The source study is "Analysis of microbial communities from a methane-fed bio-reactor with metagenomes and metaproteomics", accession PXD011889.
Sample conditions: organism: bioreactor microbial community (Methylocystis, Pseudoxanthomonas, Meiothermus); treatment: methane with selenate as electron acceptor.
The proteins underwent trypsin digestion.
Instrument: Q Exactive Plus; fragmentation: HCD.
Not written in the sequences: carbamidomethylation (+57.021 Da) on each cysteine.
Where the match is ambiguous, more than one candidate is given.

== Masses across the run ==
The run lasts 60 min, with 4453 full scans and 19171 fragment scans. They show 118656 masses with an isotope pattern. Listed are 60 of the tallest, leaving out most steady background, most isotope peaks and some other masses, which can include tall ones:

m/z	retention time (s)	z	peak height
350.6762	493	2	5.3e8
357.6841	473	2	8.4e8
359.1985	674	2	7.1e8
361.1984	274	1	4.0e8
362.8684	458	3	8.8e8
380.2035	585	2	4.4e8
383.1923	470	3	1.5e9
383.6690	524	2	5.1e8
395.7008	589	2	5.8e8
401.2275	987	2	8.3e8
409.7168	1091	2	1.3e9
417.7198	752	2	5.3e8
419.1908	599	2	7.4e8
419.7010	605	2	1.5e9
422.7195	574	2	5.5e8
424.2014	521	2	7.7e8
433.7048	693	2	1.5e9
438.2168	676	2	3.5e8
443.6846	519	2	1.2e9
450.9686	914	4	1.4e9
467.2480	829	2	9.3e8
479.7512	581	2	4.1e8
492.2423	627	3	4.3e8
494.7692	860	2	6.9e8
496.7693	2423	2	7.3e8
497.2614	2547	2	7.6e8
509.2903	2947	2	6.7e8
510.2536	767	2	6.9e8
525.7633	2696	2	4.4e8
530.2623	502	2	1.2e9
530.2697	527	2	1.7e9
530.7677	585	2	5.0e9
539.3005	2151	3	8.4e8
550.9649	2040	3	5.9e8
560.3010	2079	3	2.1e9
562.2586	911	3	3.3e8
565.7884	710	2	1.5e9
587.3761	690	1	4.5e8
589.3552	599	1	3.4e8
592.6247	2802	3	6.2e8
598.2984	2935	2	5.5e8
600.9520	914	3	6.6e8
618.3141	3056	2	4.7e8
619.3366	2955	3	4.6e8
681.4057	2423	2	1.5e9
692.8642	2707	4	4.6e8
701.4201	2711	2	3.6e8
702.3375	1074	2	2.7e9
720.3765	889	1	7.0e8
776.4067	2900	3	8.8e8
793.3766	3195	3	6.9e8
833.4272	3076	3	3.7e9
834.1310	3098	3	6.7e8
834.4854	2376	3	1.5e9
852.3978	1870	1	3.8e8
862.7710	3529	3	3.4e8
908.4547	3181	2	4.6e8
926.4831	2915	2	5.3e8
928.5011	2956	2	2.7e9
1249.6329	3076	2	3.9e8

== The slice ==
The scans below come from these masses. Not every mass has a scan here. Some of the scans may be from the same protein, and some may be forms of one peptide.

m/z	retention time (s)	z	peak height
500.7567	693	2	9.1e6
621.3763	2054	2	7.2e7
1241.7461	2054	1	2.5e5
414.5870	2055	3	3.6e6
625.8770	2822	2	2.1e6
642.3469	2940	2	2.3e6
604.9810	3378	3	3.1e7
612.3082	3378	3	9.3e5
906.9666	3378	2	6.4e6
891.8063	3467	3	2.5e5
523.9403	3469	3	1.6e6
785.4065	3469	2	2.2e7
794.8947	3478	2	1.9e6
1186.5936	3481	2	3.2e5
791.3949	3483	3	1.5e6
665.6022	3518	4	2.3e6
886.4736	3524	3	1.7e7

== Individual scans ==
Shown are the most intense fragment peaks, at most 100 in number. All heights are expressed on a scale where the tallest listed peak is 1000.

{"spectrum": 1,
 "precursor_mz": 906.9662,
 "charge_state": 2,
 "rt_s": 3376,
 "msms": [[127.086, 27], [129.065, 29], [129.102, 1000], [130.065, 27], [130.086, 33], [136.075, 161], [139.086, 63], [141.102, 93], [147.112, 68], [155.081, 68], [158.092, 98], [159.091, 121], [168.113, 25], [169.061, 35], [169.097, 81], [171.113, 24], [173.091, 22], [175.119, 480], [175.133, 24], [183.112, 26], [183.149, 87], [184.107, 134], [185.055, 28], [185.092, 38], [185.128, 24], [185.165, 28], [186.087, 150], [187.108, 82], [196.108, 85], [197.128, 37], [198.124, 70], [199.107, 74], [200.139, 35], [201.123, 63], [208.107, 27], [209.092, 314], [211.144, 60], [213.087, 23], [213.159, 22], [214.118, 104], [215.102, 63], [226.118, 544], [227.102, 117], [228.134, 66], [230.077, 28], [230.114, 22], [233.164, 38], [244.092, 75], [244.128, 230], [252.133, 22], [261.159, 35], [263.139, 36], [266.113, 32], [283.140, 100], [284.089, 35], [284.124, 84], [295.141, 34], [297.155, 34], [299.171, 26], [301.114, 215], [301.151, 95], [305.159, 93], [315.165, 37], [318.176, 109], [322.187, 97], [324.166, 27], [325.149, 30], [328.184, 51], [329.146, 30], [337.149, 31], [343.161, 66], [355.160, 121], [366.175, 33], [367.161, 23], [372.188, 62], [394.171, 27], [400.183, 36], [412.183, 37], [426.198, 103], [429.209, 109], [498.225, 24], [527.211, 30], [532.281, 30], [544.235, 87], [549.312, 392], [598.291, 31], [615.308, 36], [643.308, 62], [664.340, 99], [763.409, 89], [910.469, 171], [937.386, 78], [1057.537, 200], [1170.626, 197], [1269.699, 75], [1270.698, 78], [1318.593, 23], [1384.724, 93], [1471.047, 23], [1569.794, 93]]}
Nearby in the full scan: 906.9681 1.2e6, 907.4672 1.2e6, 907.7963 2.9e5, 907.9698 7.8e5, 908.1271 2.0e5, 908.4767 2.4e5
Annotation: 175.119 [y1+ +R] | 322.187 [y2+ +F] | 549.312 [y4+ +NI] | 664.340 [y5+ +D] | 763.409 [y6+ +V] | 910.469 [y7+ +F] | 1057.537 [y8+ +F] | 1170.626 [y9+ +L] | 1269.699 [y10+ +V] | 1384.724 [y11+ +D] | 1569.794 [y13+ +GQ] | 244.128 [b2+ +DK] | 301.151 [b3+ +G] | 429.209 [b4+ +Q] | 544.235 [b5+ +D] | 643.308 [b6+ +V] | 158.092 [y1-NH3+] | 305.159 [y2-NH3+] | 532.281 [y4-NH3+] | 226.118 [b2-H2O+] | 227.102 [b2-NH3+] | 283.140 [b3-H2O+] | 284.124 [b3-NH3+] | 412.183 [b4-NH3+] | 527.211 [b5-NH3+] | 615.308 [a6+] | 185.165 [internal VL-CO] | 186.087 [internal GQ] | 187.108 [internal DV-CO] | 200.139 [internal NI-CO] | 213.159 [internal VL] | 215.102 [internal DV] | 228.134 [internal NI] | 230.077 [internal DN] | 233.164 [internal LF-CO] | 244.092 [internal QD] | 261.159 [internal LF] | 295.141 [internal FF] | 301.114 [internal GQD] | 328.184 [internal DVL] | 329.146 [internal VDN] | 343.161 [internal QDV] | 400.183 [internal GQDV] | 1270.698 [y10+ 13C]
Sequences that fit:
  DKGQDVLFFVDNIFR: near certain, 99%
Protein: ATP synthase subunit beta (atpD, A0A9W6GXF4, Methylocystis echinoides)

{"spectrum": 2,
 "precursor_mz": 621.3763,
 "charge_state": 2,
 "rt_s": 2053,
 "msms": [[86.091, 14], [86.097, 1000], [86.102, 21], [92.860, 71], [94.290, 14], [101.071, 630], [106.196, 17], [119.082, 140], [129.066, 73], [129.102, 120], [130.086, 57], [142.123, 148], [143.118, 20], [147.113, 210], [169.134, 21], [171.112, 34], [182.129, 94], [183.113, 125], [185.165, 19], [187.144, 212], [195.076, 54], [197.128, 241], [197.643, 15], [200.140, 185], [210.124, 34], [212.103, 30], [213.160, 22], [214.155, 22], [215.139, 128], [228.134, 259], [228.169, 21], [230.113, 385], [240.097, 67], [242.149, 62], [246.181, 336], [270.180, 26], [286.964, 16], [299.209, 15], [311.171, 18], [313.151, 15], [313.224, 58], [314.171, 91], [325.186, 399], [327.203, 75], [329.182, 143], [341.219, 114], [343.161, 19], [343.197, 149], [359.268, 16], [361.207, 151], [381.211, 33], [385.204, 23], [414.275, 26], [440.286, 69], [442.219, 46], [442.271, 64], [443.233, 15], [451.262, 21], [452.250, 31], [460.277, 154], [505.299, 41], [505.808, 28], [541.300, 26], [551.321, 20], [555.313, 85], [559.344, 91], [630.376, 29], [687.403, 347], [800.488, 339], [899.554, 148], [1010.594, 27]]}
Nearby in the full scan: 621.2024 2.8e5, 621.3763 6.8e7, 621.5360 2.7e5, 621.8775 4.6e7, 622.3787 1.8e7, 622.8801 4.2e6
Annotation: 147.113 [y1+ +K] | 246.181 [y2+ +V] | 361.207 [y3+ +D] | 460.277 [y4+ +V] | 559.344 [y5+ +V] | 630.376 [y6+ +A] | 687.403 [y7+ +G] | 800.488 [y8+ +I] | 899.554 [y9+ +V] | 215.139 [b2+ +IT] | 343.197 [b3+ +Q] | 129.102 [y1-H2O+] | 130.086 [y1-NH3+] | 228.169 [y2-H2O+] | 1010.594 [y10-NH3+] | 197.128 [b2-H2O+] | 325.186 [b3-H2O+] | 187.144 [a2+] | 129.066 [internal GA] | 143.118 [internal IG-CO] | 171.112 [internal IG] | 185.165 [internal VI-CO] | 200.140 [internal QV-CO] | 212.103 [internal TQ-H2O] | 213.160 [internal VI] | 228.134 [internal QV] | 230.113 [internal TQ] | 242.149 [internal IGA] | 270.180 [internal VIG] | 311.171 [internal TQV-H2O] | 314.171 [internal VVD] | 327.203 [internal GAVV] | 329.182 [internal TQV] | 341.219 [internal QVI] | 86.097 [immonium L/I] | 101.071 [immonium Q]
Sequences that fit:
  ITQVIGAVVDVK: near certain, 99%
Protein: ATP synthase subunit beta (atpD, A0A9W6GXF4, Methylocystis echinoides)

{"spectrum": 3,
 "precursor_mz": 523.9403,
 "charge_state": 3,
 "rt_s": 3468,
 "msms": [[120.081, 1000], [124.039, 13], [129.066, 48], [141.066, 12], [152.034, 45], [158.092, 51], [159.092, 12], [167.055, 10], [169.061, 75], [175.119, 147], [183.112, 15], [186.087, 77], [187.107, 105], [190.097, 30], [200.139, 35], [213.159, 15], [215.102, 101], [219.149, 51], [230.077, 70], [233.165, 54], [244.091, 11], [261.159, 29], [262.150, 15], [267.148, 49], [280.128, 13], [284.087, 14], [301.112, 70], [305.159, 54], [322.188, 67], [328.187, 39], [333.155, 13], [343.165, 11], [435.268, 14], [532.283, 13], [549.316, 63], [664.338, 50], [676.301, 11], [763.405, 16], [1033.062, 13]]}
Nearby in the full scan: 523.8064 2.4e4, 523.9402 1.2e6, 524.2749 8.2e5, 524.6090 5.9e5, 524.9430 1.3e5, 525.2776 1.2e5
Relative to scan 1, this peptide measures about 243.12 Da lighter. Recurring here: that scan's y1+, y2+, y4+, y5+ and y6+. Shifted by that mass: scan 1's b4+ to 186.087 (b2+ here), b5+ to 301.112 (b3+ here).
Annotation: 175.119 [y1+ +R] | 322.188 [y2+ +F] | 435.268 [y3+ +I] | 549.316 [y4+ +N] | 664.338 [y5+ +D] | 763.405 [y6+ +V] | 186.087 [b2+ +GQ] | 301.112 [b3+ +D] | 305.159 [y2-NH3+] | 532.283 [y4-NH3+] | 169.061 [b2-NH3+] | 284.087 [b3-NH3+] | 158.092 [a2+] | 187.107 [internal DV-CO] | 213.159 [internal VL] | 215.102 [internal DV] | 230.077 [internal DN] | 233.165 [internal LF-CO] | 244.091 [internal QD] | 261.159 [internal LF] | 328.187 [internal DVL] | 120.081 [immonium F]
Sequences that fit:
  GQDVLFFVDNIFR: near certain, 99%
Protein: ATP synthase subunit beta (atpD, A0A9W6GXF4, Methylocystis echinoides)

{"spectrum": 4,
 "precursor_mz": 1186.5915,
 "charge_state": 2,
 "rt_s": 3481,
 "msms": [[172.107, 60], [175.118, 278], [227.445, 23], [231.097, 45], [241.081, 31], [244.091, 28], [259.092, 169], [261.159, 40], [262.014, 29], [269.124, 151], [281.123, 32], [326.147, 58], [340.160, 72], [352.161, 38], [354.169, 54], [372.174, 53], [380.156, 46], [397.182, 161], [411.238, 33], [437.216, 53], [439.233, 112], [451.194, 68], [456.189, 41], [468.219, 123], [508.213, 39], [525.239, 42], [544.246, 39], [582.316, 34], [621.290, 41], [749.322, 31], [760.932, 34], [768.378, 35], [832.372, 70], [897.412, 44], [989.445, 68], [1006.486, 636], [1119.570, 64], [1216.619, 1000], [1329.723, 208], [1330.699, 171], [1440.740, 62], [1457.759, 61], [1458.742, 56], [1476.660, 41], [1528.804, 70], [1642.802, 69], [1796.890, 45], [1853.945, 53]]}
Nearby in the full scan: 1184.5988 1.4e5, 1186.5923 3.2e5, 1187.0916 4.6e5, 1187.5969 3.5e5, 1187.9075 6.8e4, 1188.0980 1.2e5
Annotation: 175.118 [y1+ +R] | 437.216 [y3+ +FD] | 1006.486 [y8+] | 1119.570 [y9+ +L] | 1216.619 [y10+ +P] | 1329.723 [y11+ +L] | 1457.759 [y12+ +Q] | 1528.804 [y13+ +A] | 1796.890 [y16+ +PGN] | 1853.945 [y17+ +G] | 259.092 [b2+ +EE] | 372.174 [b3+ +L] | 989.445 [y8-NH3+] | 1440.740 [y12-NH3+] | 241.081 [b2-H2O+] | 354.169 [b3-H2O+] | 897.412 [b9-H2O+] | 231.097 [a2+] | 261.159 [internal LF] | 269.124 [internal PGN] | 326.147 [internal GPGN] | 340.160 [internal PGNA] | 468.219 [internal PGNAQ]
Sequences that fit:
  EELFGPGNAQLPLPPMLMFDR: near certain, 99%
Protein: 3-hydroxydecanoyl-[acyl-carrier-protein] dehydratase (fabA, A0A9W6LQF4, Methylocystis echinoides)

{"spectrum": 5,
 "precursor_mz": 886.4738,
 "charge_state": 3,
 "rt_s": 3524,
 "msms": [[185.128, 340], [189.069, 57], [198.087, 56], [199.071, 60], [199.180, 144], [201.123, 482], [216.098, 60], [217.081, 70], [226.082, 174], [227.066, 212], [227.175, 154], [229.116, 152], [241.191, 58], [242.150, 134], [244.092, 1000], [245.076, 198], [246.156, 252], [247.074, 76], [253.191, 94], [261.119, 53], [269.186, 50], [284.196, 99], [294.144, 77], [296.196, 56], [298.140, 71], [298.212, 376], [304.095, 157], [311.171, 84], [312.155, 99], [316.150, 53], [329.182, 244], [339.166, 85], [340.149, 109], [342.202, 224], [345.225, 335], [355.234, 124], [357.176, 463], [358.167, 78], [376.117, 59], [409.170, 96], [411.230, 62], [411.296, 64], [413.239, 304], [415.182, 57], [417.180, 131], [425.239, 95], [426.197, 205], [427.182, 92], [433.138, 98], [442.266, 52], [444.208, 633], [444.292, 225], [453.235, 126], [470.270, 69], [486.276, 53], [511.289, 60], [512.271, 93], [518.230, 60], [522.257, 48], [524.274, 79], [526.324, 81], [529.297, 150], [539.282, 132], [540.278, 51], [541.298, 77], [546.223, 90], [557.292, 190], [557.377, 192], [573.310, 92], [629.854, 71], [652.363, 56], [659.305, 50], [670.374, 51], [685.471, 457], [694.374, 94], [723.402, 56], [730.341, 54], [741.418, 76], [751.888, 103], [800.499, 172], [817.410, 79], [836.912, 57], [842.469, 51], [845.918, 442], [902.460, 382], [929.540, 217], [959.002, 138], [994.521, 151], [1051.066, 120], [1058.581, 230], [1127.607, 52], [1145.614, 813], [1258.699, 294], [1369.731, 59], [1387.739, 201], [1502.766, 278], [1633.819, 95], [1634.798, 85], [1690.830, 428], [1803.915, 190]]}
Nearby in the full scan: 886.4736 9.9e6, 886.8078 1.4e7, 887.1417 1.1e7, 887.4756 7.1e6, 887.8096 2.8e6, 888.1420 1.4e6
Annotation: 246.156 [y2+ +AR] | 345.225 [y3+ +V] | 444.292 [y4+ +V] | 557.377 [y5+ +L] | 685.471 [y6+ +K] | 800.499 [y7+ +D] | 929.540 [y8+ +E] | 1058.581 [y9+ +E] | 1145.614 [y10+ +S] | 573.310 [y10++] | 1258.699 [y11+ +L] | 629.854 [y11++] | 1387.739 [y12+ +E] | 694.374 [y12++] | 1502.766 [y13+ +D] | 751.888 [y13++] | 1633.819 [y14+ +M] | 817.410 [y14++] | 1690.830 [y15+ +G] | 845.918 [y15++] | 1803.915 [y16+ +L] | 902.460 [y16++] | 959.002 [y17++ +I] | 994.521 [y18++ +A] | 1051.066 [y19++ +I] | 201.123 [b2+ +SL] | 329.182 [b3+ +Q] | 444.208 [b4+ +D] | 557.292 [b5+ +I] | 670.374 [b6+ +I] | 741.418 [b7+ +A] | 1127.607 [y10-H2O+] | 1369.731 [y12-H2O+] | 836.912 [y15-H2O++] | 311.171 [b3-H2O+] | 312.155 [b3-NH3+] | 426.197 [b4-H2O+] | 427.182 [b4-NH3+] | 539.282 [b5-H2O+] | 652.363 [b6-H2O+] | 723.402 [b7-H2O+] | 529.297 [a5+] | 185.128 [internal IA] | 189.069 [internal GM] | 199.071 [internal SE-H2O] | 199.180 [internal II-CO] | 216.098 [internal QD-CO] | 217.081 [internal SE] | 227.066 [internal DE-H2O] | 227.175 [internal II] | 229.116 [internal DI] | 242.150 [internal LQ] | 244.092 [internal QD] | 245.076 [internal DE] | 247.074 [internal MD] | 284.196 [internal ILG] | 298.212 [internal IIA] | 304.095 [internal GMD] | 342.202 [internal DII] | 355.234 [internal AILG] | 357.176 [internal LQD] | 376.117 [internal MDE] | 411.296 [internal IIAI] | 413.239 [internal DIIA] | 417.180 [internal LGMD] | 433.138 [internal GMDE]
Sequences that fit:
  SLQDIIAILGMDELSEEDKLVVAR: near certain, 99%
Protein: ATP synthase subunit beta (atpD, A0A9W6GXF4, Methylocystis echinoides)

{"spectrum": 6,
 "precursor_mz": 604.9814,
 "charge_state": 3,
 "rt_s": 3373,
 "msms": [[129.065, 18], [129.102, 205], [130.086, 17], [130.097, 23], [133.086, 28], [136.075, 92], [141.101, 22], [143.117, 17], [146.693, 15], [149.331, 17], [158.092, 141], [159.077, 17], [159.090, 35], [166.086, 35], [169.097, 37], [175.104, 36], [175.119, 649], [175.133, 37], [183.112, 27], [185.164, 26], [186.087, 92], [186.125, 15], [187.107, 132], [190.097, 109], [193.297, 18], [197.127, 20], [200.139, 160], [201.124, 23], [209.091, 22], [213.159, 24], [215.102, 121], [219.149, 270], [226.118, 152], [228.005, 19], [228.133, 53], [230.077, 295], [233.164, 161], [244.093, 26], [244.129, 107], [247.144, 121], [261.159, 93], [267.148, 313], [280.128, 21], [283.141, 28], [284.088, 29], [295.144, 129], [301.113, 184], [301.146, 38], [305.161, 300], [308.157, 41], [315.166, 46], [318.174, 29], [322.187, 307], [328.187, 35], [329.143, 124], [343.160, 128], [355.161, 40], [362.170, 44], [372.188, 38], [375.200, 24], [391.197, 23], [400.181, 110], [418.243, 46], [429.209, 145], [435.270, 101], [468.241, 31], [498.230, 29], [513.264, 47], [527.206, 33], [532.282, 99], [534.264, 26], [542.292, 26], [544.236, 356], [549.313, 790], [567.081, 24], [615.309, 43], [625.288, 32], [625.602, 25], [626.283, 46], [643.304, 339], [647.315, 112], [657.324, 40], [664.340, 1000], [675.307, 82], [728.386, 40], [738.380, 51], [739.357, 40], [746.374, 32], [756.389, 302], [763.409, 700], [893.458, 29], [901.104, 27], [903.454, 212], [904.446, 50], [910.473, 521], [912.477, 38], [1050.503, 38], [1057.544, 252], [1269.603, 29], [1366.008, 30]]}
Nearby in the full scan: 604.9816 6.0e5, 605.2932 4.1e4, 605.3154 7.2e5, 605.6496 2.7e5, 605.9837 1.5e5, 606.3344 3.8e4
The same neutral mass as scan 1, at another charge and at about the same time. Recurring here: scan 1's b6+, y1+, y2+, y4+, y5+, y6+, y7+ and y8+.
Annotation: 175.119 [y1+ +R] | 322.187 [y2+ +F] | 435.270 [y3+ +I] | 549.313 [y4+ +N] | 664.340 [y5+ +D] | 763.409 [y6+ +V] | 910.473 [y7+ +F] | 1057.544 [y8+ +F] | 244.129 [b2+ +DK] | 301.146 [b3+ +G] | 429.209 [b4+ +Q] | 544.236 [b5+ +D] | 643.304 [b6+ +V] | 756.389 [b7+ +L] | 903.454 [b8+ +F] | 746.374 [b13++] | 158.092 [y1-NH3+] | 305.161 [y2-NH3+] | 418.243 [y3-NH3+] | 532.282 [y4-NH3+] | 647.315 [y5-NH3+] | 893.458 [y7-NH3+] | 226.118 [b2-H2O+] | 283.141 [b3-H2O+] | 527.206 [b5-NH3+] | 625.288 [b6-H2O+] | 738.380 [b7-H2O+] | 739.357 [b7-NH3+] | 615.309 [a6+] | 185.164 [internal VL-CO] | 186.087 [internal GQ] | 186.125 [internal KG] | 187.107 [internal DV-CO] | 200.139 [internal NI-CO] | 213.159 [internal VL] | 215.102 [internal DV] | 219.149 [internal FV-CO] | 228.133 [internal NI] | 230.077 [internal DN] | 233.164 [internal LF-CO] | 244.093 [internal QD] | 247.144 [internal FV] | 261.159 [internal LF] | 267.148 [internal FF-CO] | 295.144 [internal FF] | 301.113 [internal GQD] | 328.187 [internal DVL] | 329.143 [internal VDN] | 343.160 [internal QDV] | 362.170 [internal FVD] | 375.200 [internal NIF] | 400.181 [internal GQDV]
Sequences that fit:
  DKGQDVLFFVDNIFR: near certain, 98%
Protein: ATP synthase subunit beta (atpD, A0A9W6GXF4, Methylocystis echinoides)

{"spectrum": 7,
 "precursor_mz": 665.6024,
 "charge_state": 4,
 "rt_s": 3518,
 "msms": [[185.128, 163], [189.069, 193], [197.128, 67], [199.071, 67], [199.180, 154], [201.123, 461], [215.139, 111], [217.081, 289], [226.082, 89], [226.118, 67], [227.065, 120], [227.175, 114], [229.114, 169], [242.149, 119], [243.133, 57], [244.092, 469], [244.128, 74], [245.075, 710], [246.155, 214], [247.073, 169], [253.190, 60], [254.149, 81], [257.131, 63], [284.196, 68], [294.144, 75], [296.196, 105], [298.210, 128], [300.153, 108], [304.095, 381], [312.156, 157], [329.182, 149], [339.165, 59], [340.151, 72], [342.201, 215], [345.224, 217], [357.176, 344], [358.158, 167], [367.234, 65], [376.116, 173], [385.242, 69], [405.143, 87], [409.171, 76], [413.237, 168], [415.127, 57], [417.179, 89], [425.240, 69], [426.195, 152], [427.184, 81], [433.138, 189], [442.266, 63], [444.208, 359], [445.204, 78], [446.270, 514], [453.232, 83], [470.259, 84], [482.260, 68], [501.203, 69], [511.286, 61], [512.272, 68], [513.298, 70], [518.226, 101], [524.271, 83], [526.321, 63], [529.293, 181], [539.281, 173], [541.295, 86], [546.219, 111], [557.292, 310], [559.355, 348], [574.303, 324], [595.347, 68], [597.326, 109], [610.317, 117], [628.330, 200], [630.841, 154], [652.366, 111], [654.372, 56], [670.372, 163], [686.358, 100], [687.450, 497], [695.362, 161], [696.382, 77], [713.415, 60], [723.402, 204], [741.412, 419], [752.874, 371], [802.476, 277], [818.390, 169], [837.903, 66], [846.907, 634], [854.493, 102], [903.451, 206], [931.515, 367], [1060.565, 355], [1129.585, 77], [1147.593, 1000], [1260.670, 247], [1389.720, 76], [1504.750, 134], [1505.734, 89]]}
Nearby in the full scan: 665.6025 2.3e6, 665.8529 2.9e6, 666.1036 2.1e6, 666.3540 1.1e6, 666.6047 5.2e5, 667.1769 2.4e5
Annotation: 246.155 [y2+ +AR] | 345.224 [y3+ +V] | 201.123 [b2+ +SL] | 329.182 [b3+ +Q] | 444.208 [b4+ +D] | 557.292 [b5+ +I] | 670.372 [b6+ +I] | 741.412 [b7+ +A] | 854.493 [b8+ +I] | 312.156 [b3-NH3+] | 426.195 [b4-H2O+] | 427.184 [b4-NH3+] | 539.281 [b5-H2O+] | 652.366 [b6-H2O+] | 723.402 [b7-H2O+] | 529.293 [a5+] | 713.415 [a7+]
Sequences that fit:
  SLQDIIAILGMDELSEEDKLVVAR picked at isotope +2: very likely, 90%
Protein: ATP synthase subunit beta (atpD, A0A9W6GXF4, Methylocystis echinoides)

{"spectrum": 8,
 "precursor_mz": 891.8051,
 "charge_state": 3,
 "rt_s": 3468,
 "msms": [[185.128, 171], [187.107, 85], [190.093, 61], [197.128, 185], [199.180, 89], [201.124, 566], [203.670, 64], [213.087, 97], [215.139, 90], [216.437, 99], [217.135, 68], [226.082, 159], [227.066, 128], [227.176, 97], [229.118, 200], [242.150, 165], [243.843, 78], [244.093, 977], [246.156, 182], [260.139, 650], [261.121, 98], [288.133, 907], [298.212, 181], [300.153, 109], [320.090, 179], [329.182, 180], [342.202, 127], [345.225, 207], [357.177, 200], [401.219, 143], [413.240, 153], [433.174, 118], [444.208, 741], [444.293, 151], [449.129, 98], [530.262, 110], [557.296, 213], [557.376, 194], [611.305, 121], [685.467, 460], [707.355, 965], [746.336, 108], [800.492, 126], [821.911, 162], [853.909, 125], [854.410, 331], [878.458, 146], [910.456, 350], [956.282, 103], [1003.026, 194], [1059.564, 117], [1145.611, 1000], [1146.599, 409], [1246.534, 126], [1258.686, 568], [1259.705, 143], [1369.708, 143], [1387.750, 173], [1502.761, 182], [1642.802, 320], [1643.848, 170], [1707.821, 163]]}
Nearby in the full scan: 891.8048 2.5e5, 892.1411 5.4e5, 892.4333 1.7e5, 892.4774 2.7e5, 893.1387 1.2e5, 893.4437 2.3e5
Relative to scan 5, the neutral mass is about 15.99 Da heavier. Recurring here: scan 5's y4+, y5+, y6+, y7+, y10+, y11+, y12+ and y13+. Shifted by that mass, divided by the ion's charge: that scan's y15++ to 853.909, y16++ to 910.456.
Annotation: 246.156 [y2+ +AR] | 345.225 [y3+ +V] | 444.293 [y4+ +V] | 557.376 [y5+ +L] | 685.467 [y6+ +K] | 800.492 [y7+ +D] | 1145.611 [y10+ +SEE] | 1258.686 [y11+ +L] | 1387.750 [y12+ +E] | 1502.761 [y13+ +D] | 853.909 [y15++ +GM[Oxidation]] | 910.456 [y16++ +L] | 201.124 [b2+ +SL] | 329.182 [b3+ +Q] | 444.208 [b4+ +D] | 557.296 [b5+ +I] | 1369.708 [y12-H2O+] | 821.911 [y15-CH4SO++] | 878.458 [y16-CH4SO++] | 298.212 [internal IIA] | 320.090 [internal GM[Oxidation]D] | 342.202 [internal DII] | 357.177 [internal LQD] | 413.240 [internal DIIA] | 433.174 [internal LGM[Oxidation]D] | 449.129 [internal GM[Oxidation]DE]
Sequences that fit:
  SLQDIIAILGM[Oxidation]DELSEEDKLVVAR: near certain, 99%
Protein: ATP synthase subunit beta (atpD, A0A9W6GXF4, Methylocystis echinoides)

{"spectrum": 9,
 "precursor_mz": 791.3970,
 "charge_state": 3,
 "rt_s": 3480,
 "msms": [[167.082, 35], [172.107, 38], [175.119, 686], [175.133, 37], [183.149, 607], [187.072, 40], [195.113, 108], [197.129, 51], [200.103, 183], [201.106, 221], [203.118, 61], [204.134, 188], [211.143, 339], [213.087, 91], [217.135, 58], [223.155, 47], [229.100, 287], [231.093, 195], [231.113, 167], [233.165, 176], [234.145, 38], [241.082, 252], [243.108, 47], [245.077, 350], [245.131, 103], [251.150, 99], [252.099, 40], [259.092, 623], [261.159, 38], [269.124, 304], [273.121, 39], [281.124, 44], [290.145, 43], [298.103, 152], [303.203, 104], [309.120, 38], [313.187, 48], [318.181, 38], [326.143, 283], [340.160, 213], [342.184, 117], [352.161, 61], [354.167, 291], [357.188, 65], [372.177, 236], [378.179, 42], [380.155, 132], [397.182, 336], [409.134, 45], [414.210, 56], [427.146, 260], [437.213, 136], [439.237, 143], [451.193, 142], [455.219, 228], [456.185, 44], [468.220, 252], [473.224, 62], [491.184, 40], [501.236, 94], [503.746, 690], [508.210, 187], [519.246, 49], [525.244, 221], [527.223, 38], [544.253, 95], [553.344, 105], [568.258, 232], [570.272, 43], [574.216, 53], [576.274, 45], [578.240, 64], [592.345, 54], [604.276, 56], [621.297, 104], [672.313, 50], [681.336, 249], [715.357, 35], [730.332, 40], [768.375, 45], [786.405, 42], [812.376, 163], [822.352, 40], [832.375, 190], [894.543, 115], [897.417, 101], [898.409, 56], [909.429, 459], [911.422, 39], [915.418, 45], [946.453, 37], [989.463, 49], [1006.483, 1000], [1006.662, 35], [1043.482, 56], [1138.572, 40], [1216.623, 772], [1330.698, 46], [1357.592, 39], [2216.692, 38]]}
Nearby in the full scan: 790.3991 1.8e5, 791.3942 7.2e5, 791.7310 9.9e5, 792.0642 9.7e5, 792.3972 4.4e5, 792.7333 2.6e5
The same neutral mass as scan 4, in a different charge state and at about the same time. Shared peaks include scan 4's b2+, b3+, y1+, y3+, y8+ and y10+.
Annotation: 175.119 [y1+ +R] | 290.145 [y2+ +D] | 437.213 [y3+ +F] | 568.258 [y4+ +M] | 681.336 [y5+ +L] | 812.376 [y6+ +M] | 909.429 [y7+ +P] | 455.219 [y7++] | 1006.483 [y8+ +P] | 503.746 [y8++] | 1216.623 [y10+ +PL] | 259.092 [b2+ +EE] | 372.177 [b3+ +L] | 519.246 [b4+ +F] | 730.332 [b7+ +GPG] | 915.418 [b9+ +NA] | 1043.482 [b10+ +Q] | 273.121 [y2-NH3+] | 989.463 [y8-NH3+] | 241.082 [b2-H2O+] | 354.167 [b3-H2O+] | 501.236 [b4-H2O+] | 897.417 [b9-H2O+] | 172.107 [internal AQ-CO] | 183.149 [internal LP-CO] | 195.113 [internal PP] | 200.103 [internal AQ] | 201.106 [internal PM-CO] | 211.143 [internal LP] | 217.135 [internal ML-CO] | 229.100 [internal PM] | 233.165 [internal LF-CO] | 243.108 [internal GNA] | 245.131 [internal ML] | 261.159 [internal LF] | 269.124 [internal PGN] | 313.187 [internal AQL] | 318.181 [internal LFG] | 326.143 [internal GPGN] | 340.160 [internal PGNA] | 342.184 [internal PML] | 439.237 [internal LPPM] | 468.220 [internal PGNAQ] | 473.224 [internal PMLM] | 570.272 [internal PPMLM]
Sequences that fit:
  EELFGPGNAQLPLPPMLMFDR: near certain, 99%
Protein: 3-hydroxydecanoyl-[acyl-carrier-protein] dehydratase (fabA, A0A9W6LQF4, Methylocystis echinoides)

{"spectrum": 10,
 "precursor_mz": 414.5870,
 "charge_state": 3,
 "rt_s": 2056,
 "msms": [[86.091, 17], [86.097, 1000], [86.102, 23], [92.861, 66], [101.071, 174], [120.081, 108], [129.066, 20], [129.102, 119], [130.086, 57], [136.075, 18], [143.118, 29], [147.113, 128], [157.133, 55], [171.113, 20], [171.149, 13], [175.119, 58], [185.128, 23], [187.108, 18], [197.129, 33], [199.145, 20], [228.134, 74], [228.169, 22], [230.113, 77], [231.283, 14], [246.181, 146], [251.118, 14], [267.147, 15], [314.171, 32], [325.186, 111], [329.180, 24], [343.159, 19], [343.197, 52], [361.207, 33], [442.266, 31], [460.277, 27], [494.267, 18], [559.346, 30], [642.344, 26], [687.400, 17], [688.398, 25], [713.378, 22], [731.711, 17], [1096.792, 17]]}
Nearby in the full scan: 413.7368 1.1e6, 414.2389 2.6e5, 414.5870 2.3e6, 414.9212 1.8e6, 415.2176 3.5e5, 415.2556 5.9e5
The same neutral mass as scan 2, at another charge and at about the same time. The peaks in common include that scan's b3+, y1+, y2+, y3+, y4+, y5+ and y7+.
Annotation: 147.113 [y1+ +K] | 246.181 [y2+ +V] | 361.207 [y3+ +D] | 460.277 [y4+ +V] | 559.346 [y5+ +V] | 687.400 [y7+ +GA] | 343.197 [b3+ +ITQ] | 442.266 [b4+ +V] | 129.102 [y1-H2O+] | 130.086 [y1-NH3+] | 228.169 [y2-H2O+] | 197.129 [b2-H2O+] | 325.186 [b3-H2O+] | 129.066 [internal GA] | 143.118 [internal IG-CO] | 171.113 [internal IG] | 171.149 [internal VV-CO] | 199.145 [internal VV] | 228.134 [internal QV] | 230.113 [internal TQ] | 314.171 [internal VVD] | 329.180 [internal TQV] | 86.097 [immonium L/I] | 101.071 [immonium Q]
Sequences that fit:
  ITQVIGAVVDVK: near certain, 99%
Protein: ATP synthase subunit beta (atpD, A0A9W6GXF4, Methylocystis echinoides)

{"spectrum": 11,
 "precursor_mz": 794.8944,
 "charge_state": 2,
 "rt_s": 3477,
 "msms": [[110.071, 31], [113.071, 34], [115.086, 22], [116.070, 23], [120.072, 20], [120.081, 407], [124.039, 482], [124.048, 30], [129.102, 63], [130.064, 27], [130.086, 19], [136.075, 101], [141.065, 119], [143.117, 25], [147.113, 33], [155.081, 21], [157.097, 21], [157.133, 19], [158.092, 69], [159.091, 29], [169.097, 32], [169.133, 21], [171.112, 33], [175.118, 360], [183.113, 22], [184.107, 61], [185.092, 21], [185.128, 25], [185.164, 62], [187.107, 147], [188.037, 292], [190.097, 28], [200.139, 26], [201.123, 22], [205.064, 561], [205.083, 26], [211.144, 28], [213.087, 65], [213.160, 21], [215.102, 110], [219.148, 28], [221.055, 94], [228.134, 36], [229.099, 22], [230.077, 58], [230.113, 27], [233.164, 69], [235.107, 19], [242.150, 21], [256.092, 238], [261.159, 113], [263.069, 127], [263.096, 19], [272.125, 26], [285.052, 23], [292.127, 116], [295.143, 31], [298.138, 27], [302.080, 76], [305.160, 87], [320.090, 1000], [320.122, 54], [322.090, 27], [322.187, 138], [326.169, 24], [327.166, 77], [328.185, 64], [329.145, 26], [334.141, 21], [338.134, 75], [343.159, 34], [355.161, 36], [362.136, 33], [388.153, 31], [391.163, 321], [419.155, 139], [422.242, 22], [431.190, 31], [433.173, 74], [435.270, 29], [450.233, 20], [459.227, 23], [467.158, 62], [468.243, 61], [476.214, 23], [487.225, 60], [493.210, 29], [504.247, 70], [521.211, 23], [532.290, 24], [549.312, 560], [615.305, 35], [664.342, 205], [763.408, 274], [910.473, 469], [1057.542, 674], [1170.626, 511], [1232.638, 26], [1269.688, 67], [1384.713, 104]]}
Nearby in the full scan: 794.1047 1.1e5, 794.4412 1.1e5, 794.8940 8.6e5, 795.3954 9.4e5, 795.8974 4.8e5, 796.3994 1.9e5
Annotation: 175.118 [y1+ +R] | 322.187 [y2+ +F] | 435.270 [y3+ +I] | 549.312 [y4+ +N] | 664.342 [y5+ +D] | 763.408 [y6+ +V] | 910.473 [y7+ +F] | 1057.542 [y8+ +F] | 1170.626 [y9+ +L] | 1269.688 [y10+ +V] | 1384.713 [y11+ +D] | 205.064 [b2+ +GM[Oxidation]] | 320.090 [b3+ +D] | 419.155 [b4+ +V] | 158.092 [y1-NH3+] | 305.160 [y2-NH3+] | 532.290 [y4-NH3+] | 141.065 [b2-CH4SO+] | 256.092 [b3-CH4SO+] | 302.080 [b3-H2O+] | 355.161 [b4-CH4SO+] | 468.243 [b5-CH4SO+] | 391.163 [a4+] | 185.164 [internal VL-CO] | 187.107 [internal DV-CO] | 200.139 [internal NI-CO] | 213.160 [internal VL] | 215.102 [internal DV] | 228.134 [internal NI] | 230.077 [internal DN] | 233.164 [internal LF-CO] | 261.159 [internal LF] | 263.069 [internal M[Oxidation]D] | 295.143 [internal FF] | 328.185 [internal DVL] | 329.145 [internal VDN] | 343.159 [internal DNI] | 362.136 [internal M[Oxidation]DV] | 476.214 [internal FVDN] | 120.081 [immonium F]
Sequences that fit:
  GM[Oxidation]DVLFFVDNIFR: near certain, 99%
Protein: a variant or close relative of ATP synthase subunit beta (atpD, A0A9W6GXF4, Methylocystis echinoides)

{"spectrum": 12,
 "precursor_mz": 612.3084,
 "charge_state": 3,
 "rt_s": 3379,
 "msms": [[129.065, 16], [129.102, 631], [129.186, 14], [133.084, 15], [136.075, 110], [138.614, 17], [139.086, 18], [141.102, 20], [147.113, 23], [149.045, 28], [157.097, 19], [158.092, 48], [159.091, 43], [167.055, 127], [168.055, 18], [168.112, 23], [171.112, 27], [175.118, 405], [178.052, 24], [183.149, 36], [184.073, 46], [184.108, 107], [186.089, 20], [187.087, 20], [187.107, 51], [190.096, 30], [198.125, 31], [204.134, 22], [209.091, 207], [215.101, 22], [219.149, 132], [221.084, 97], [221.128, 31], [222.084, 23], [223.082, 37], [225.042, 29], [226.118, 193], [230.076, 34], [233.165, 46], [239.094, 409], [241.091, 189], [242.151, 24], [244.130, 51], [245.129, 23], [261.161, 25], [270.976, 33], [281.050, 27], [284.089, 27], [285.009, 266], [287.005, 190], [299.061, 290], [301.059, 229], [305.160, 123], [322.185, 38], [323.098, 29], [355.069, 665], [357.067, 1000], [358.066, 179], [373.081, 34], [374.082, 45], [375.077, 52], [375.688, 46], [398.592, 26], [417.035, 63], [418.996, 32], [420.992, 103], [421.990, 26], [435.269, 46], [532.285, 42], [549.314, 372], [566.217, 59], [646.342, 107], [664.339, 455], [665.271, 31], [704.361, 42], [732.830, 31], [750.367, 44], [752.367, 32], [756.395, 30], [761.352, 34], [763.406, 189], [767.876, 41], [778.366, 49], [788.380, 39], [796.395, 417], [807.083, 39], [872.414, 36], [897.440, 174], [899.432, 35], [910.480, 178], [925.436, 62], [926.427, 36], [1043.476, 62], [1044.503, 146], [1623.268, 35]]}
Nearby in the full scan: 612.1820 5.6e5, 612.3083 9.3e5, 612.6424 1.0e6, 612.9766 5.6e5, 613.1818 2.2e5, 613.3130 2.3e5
Against scan 6, the neutral mass is about 21.98 Da heavier. The peaks in common include scan 6's b2+, y1+, y2+, y3+, y4+, y5+, y6+ and y7+. Moved by the same mass: that scan's b5+ to 566.217, b7+ to 778.366, b8+ to 925.436.
Annotation: 175.118 [y1+ +R] | 322.185 [y2+ +F] | 435.269 [y3+ +I] | 549.314 [y4+ +N] | 664.339 [y5+ +D] | 763.406 [y6+ +V] | 910.480 [y7+ +F] | 767.876 [y12++] | 796.395 [y13++ +G] | 244.130 [b2+ +DK] | 566.217 [b5+ +GQD[Cation:Na]] | 778.366 [b7+ +VL] | 925.436 [b8+ +F] | 158.092 [y1-NH3+] | 305.160 [y2-NH3+] | 532.285 [y4-NH3+] | 226.118 [b2-H2O+] | 761.352 [b7-NH3+] | 897.440 [a8+]
Sequences that fit:
  DKGQDVLFFVDNIFR + a sodium ion in place of a proton (+21.982 Da) (site open): very likely, 90%
Protein: ATP synthase subunit beta (atpD, A0A9W6GXF4, Methylocystis echinoides)

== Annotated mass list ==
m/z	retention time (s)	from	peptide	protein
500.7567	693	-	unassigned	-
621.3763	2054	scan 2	ITQVIGAVVDVK	atpD
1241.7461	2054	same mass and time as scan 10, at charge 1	ITQVIGAVVDVK	atpD
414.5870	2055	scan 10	ITQVIGAVVDVK	atpD
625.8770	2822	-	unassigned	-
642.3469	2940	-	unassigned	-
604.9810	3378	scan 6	DKGQDVLFFVDNIFR	atpD
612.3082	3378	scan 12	DKGQDVLFFVDNIFR with a sodium ion in place of a proton (+21.982 Da); the site is not settled	atpD
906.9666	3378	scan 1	DKGQDVLFFVDNIFR	atpD
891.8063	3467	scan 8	SLQDIIAILGM[Oxidation]DELSEEDKLVVAR	atpD
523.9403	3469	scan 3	GQDVLFFVDNIFR	atpD
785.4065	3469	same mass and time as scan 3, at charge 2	GQDVLFFVDNIFR	atpD
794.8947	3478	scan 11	GM[Oxidation]DVLFFVDNIFR	a variant or close relative of atpD
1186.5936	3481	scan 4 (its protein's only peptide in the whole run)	EELFGPGNAQLPLPPMLMFDR	fabA (rests on one peptide)
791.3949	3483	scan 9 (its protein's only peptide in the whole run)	EELFGPGNAQLPLPPMLMFDR	fabA (rests on one peptide)
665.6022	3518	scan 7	SLQDIIAILGMDELSEEDKLVVAR picked at isotope +2	atpD
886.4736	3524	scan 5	SLQDIIAILGMDELSEEDKLVVAR	atpD

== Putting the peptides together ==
- Scans 1, 2, 3, 5, 6, 7, 8, 10, 11 and 12: 5 peptides of ATP synthase subunit beta (atpD, A0A9W6GXF4, Methylocystis echinoides) or of its close relatives.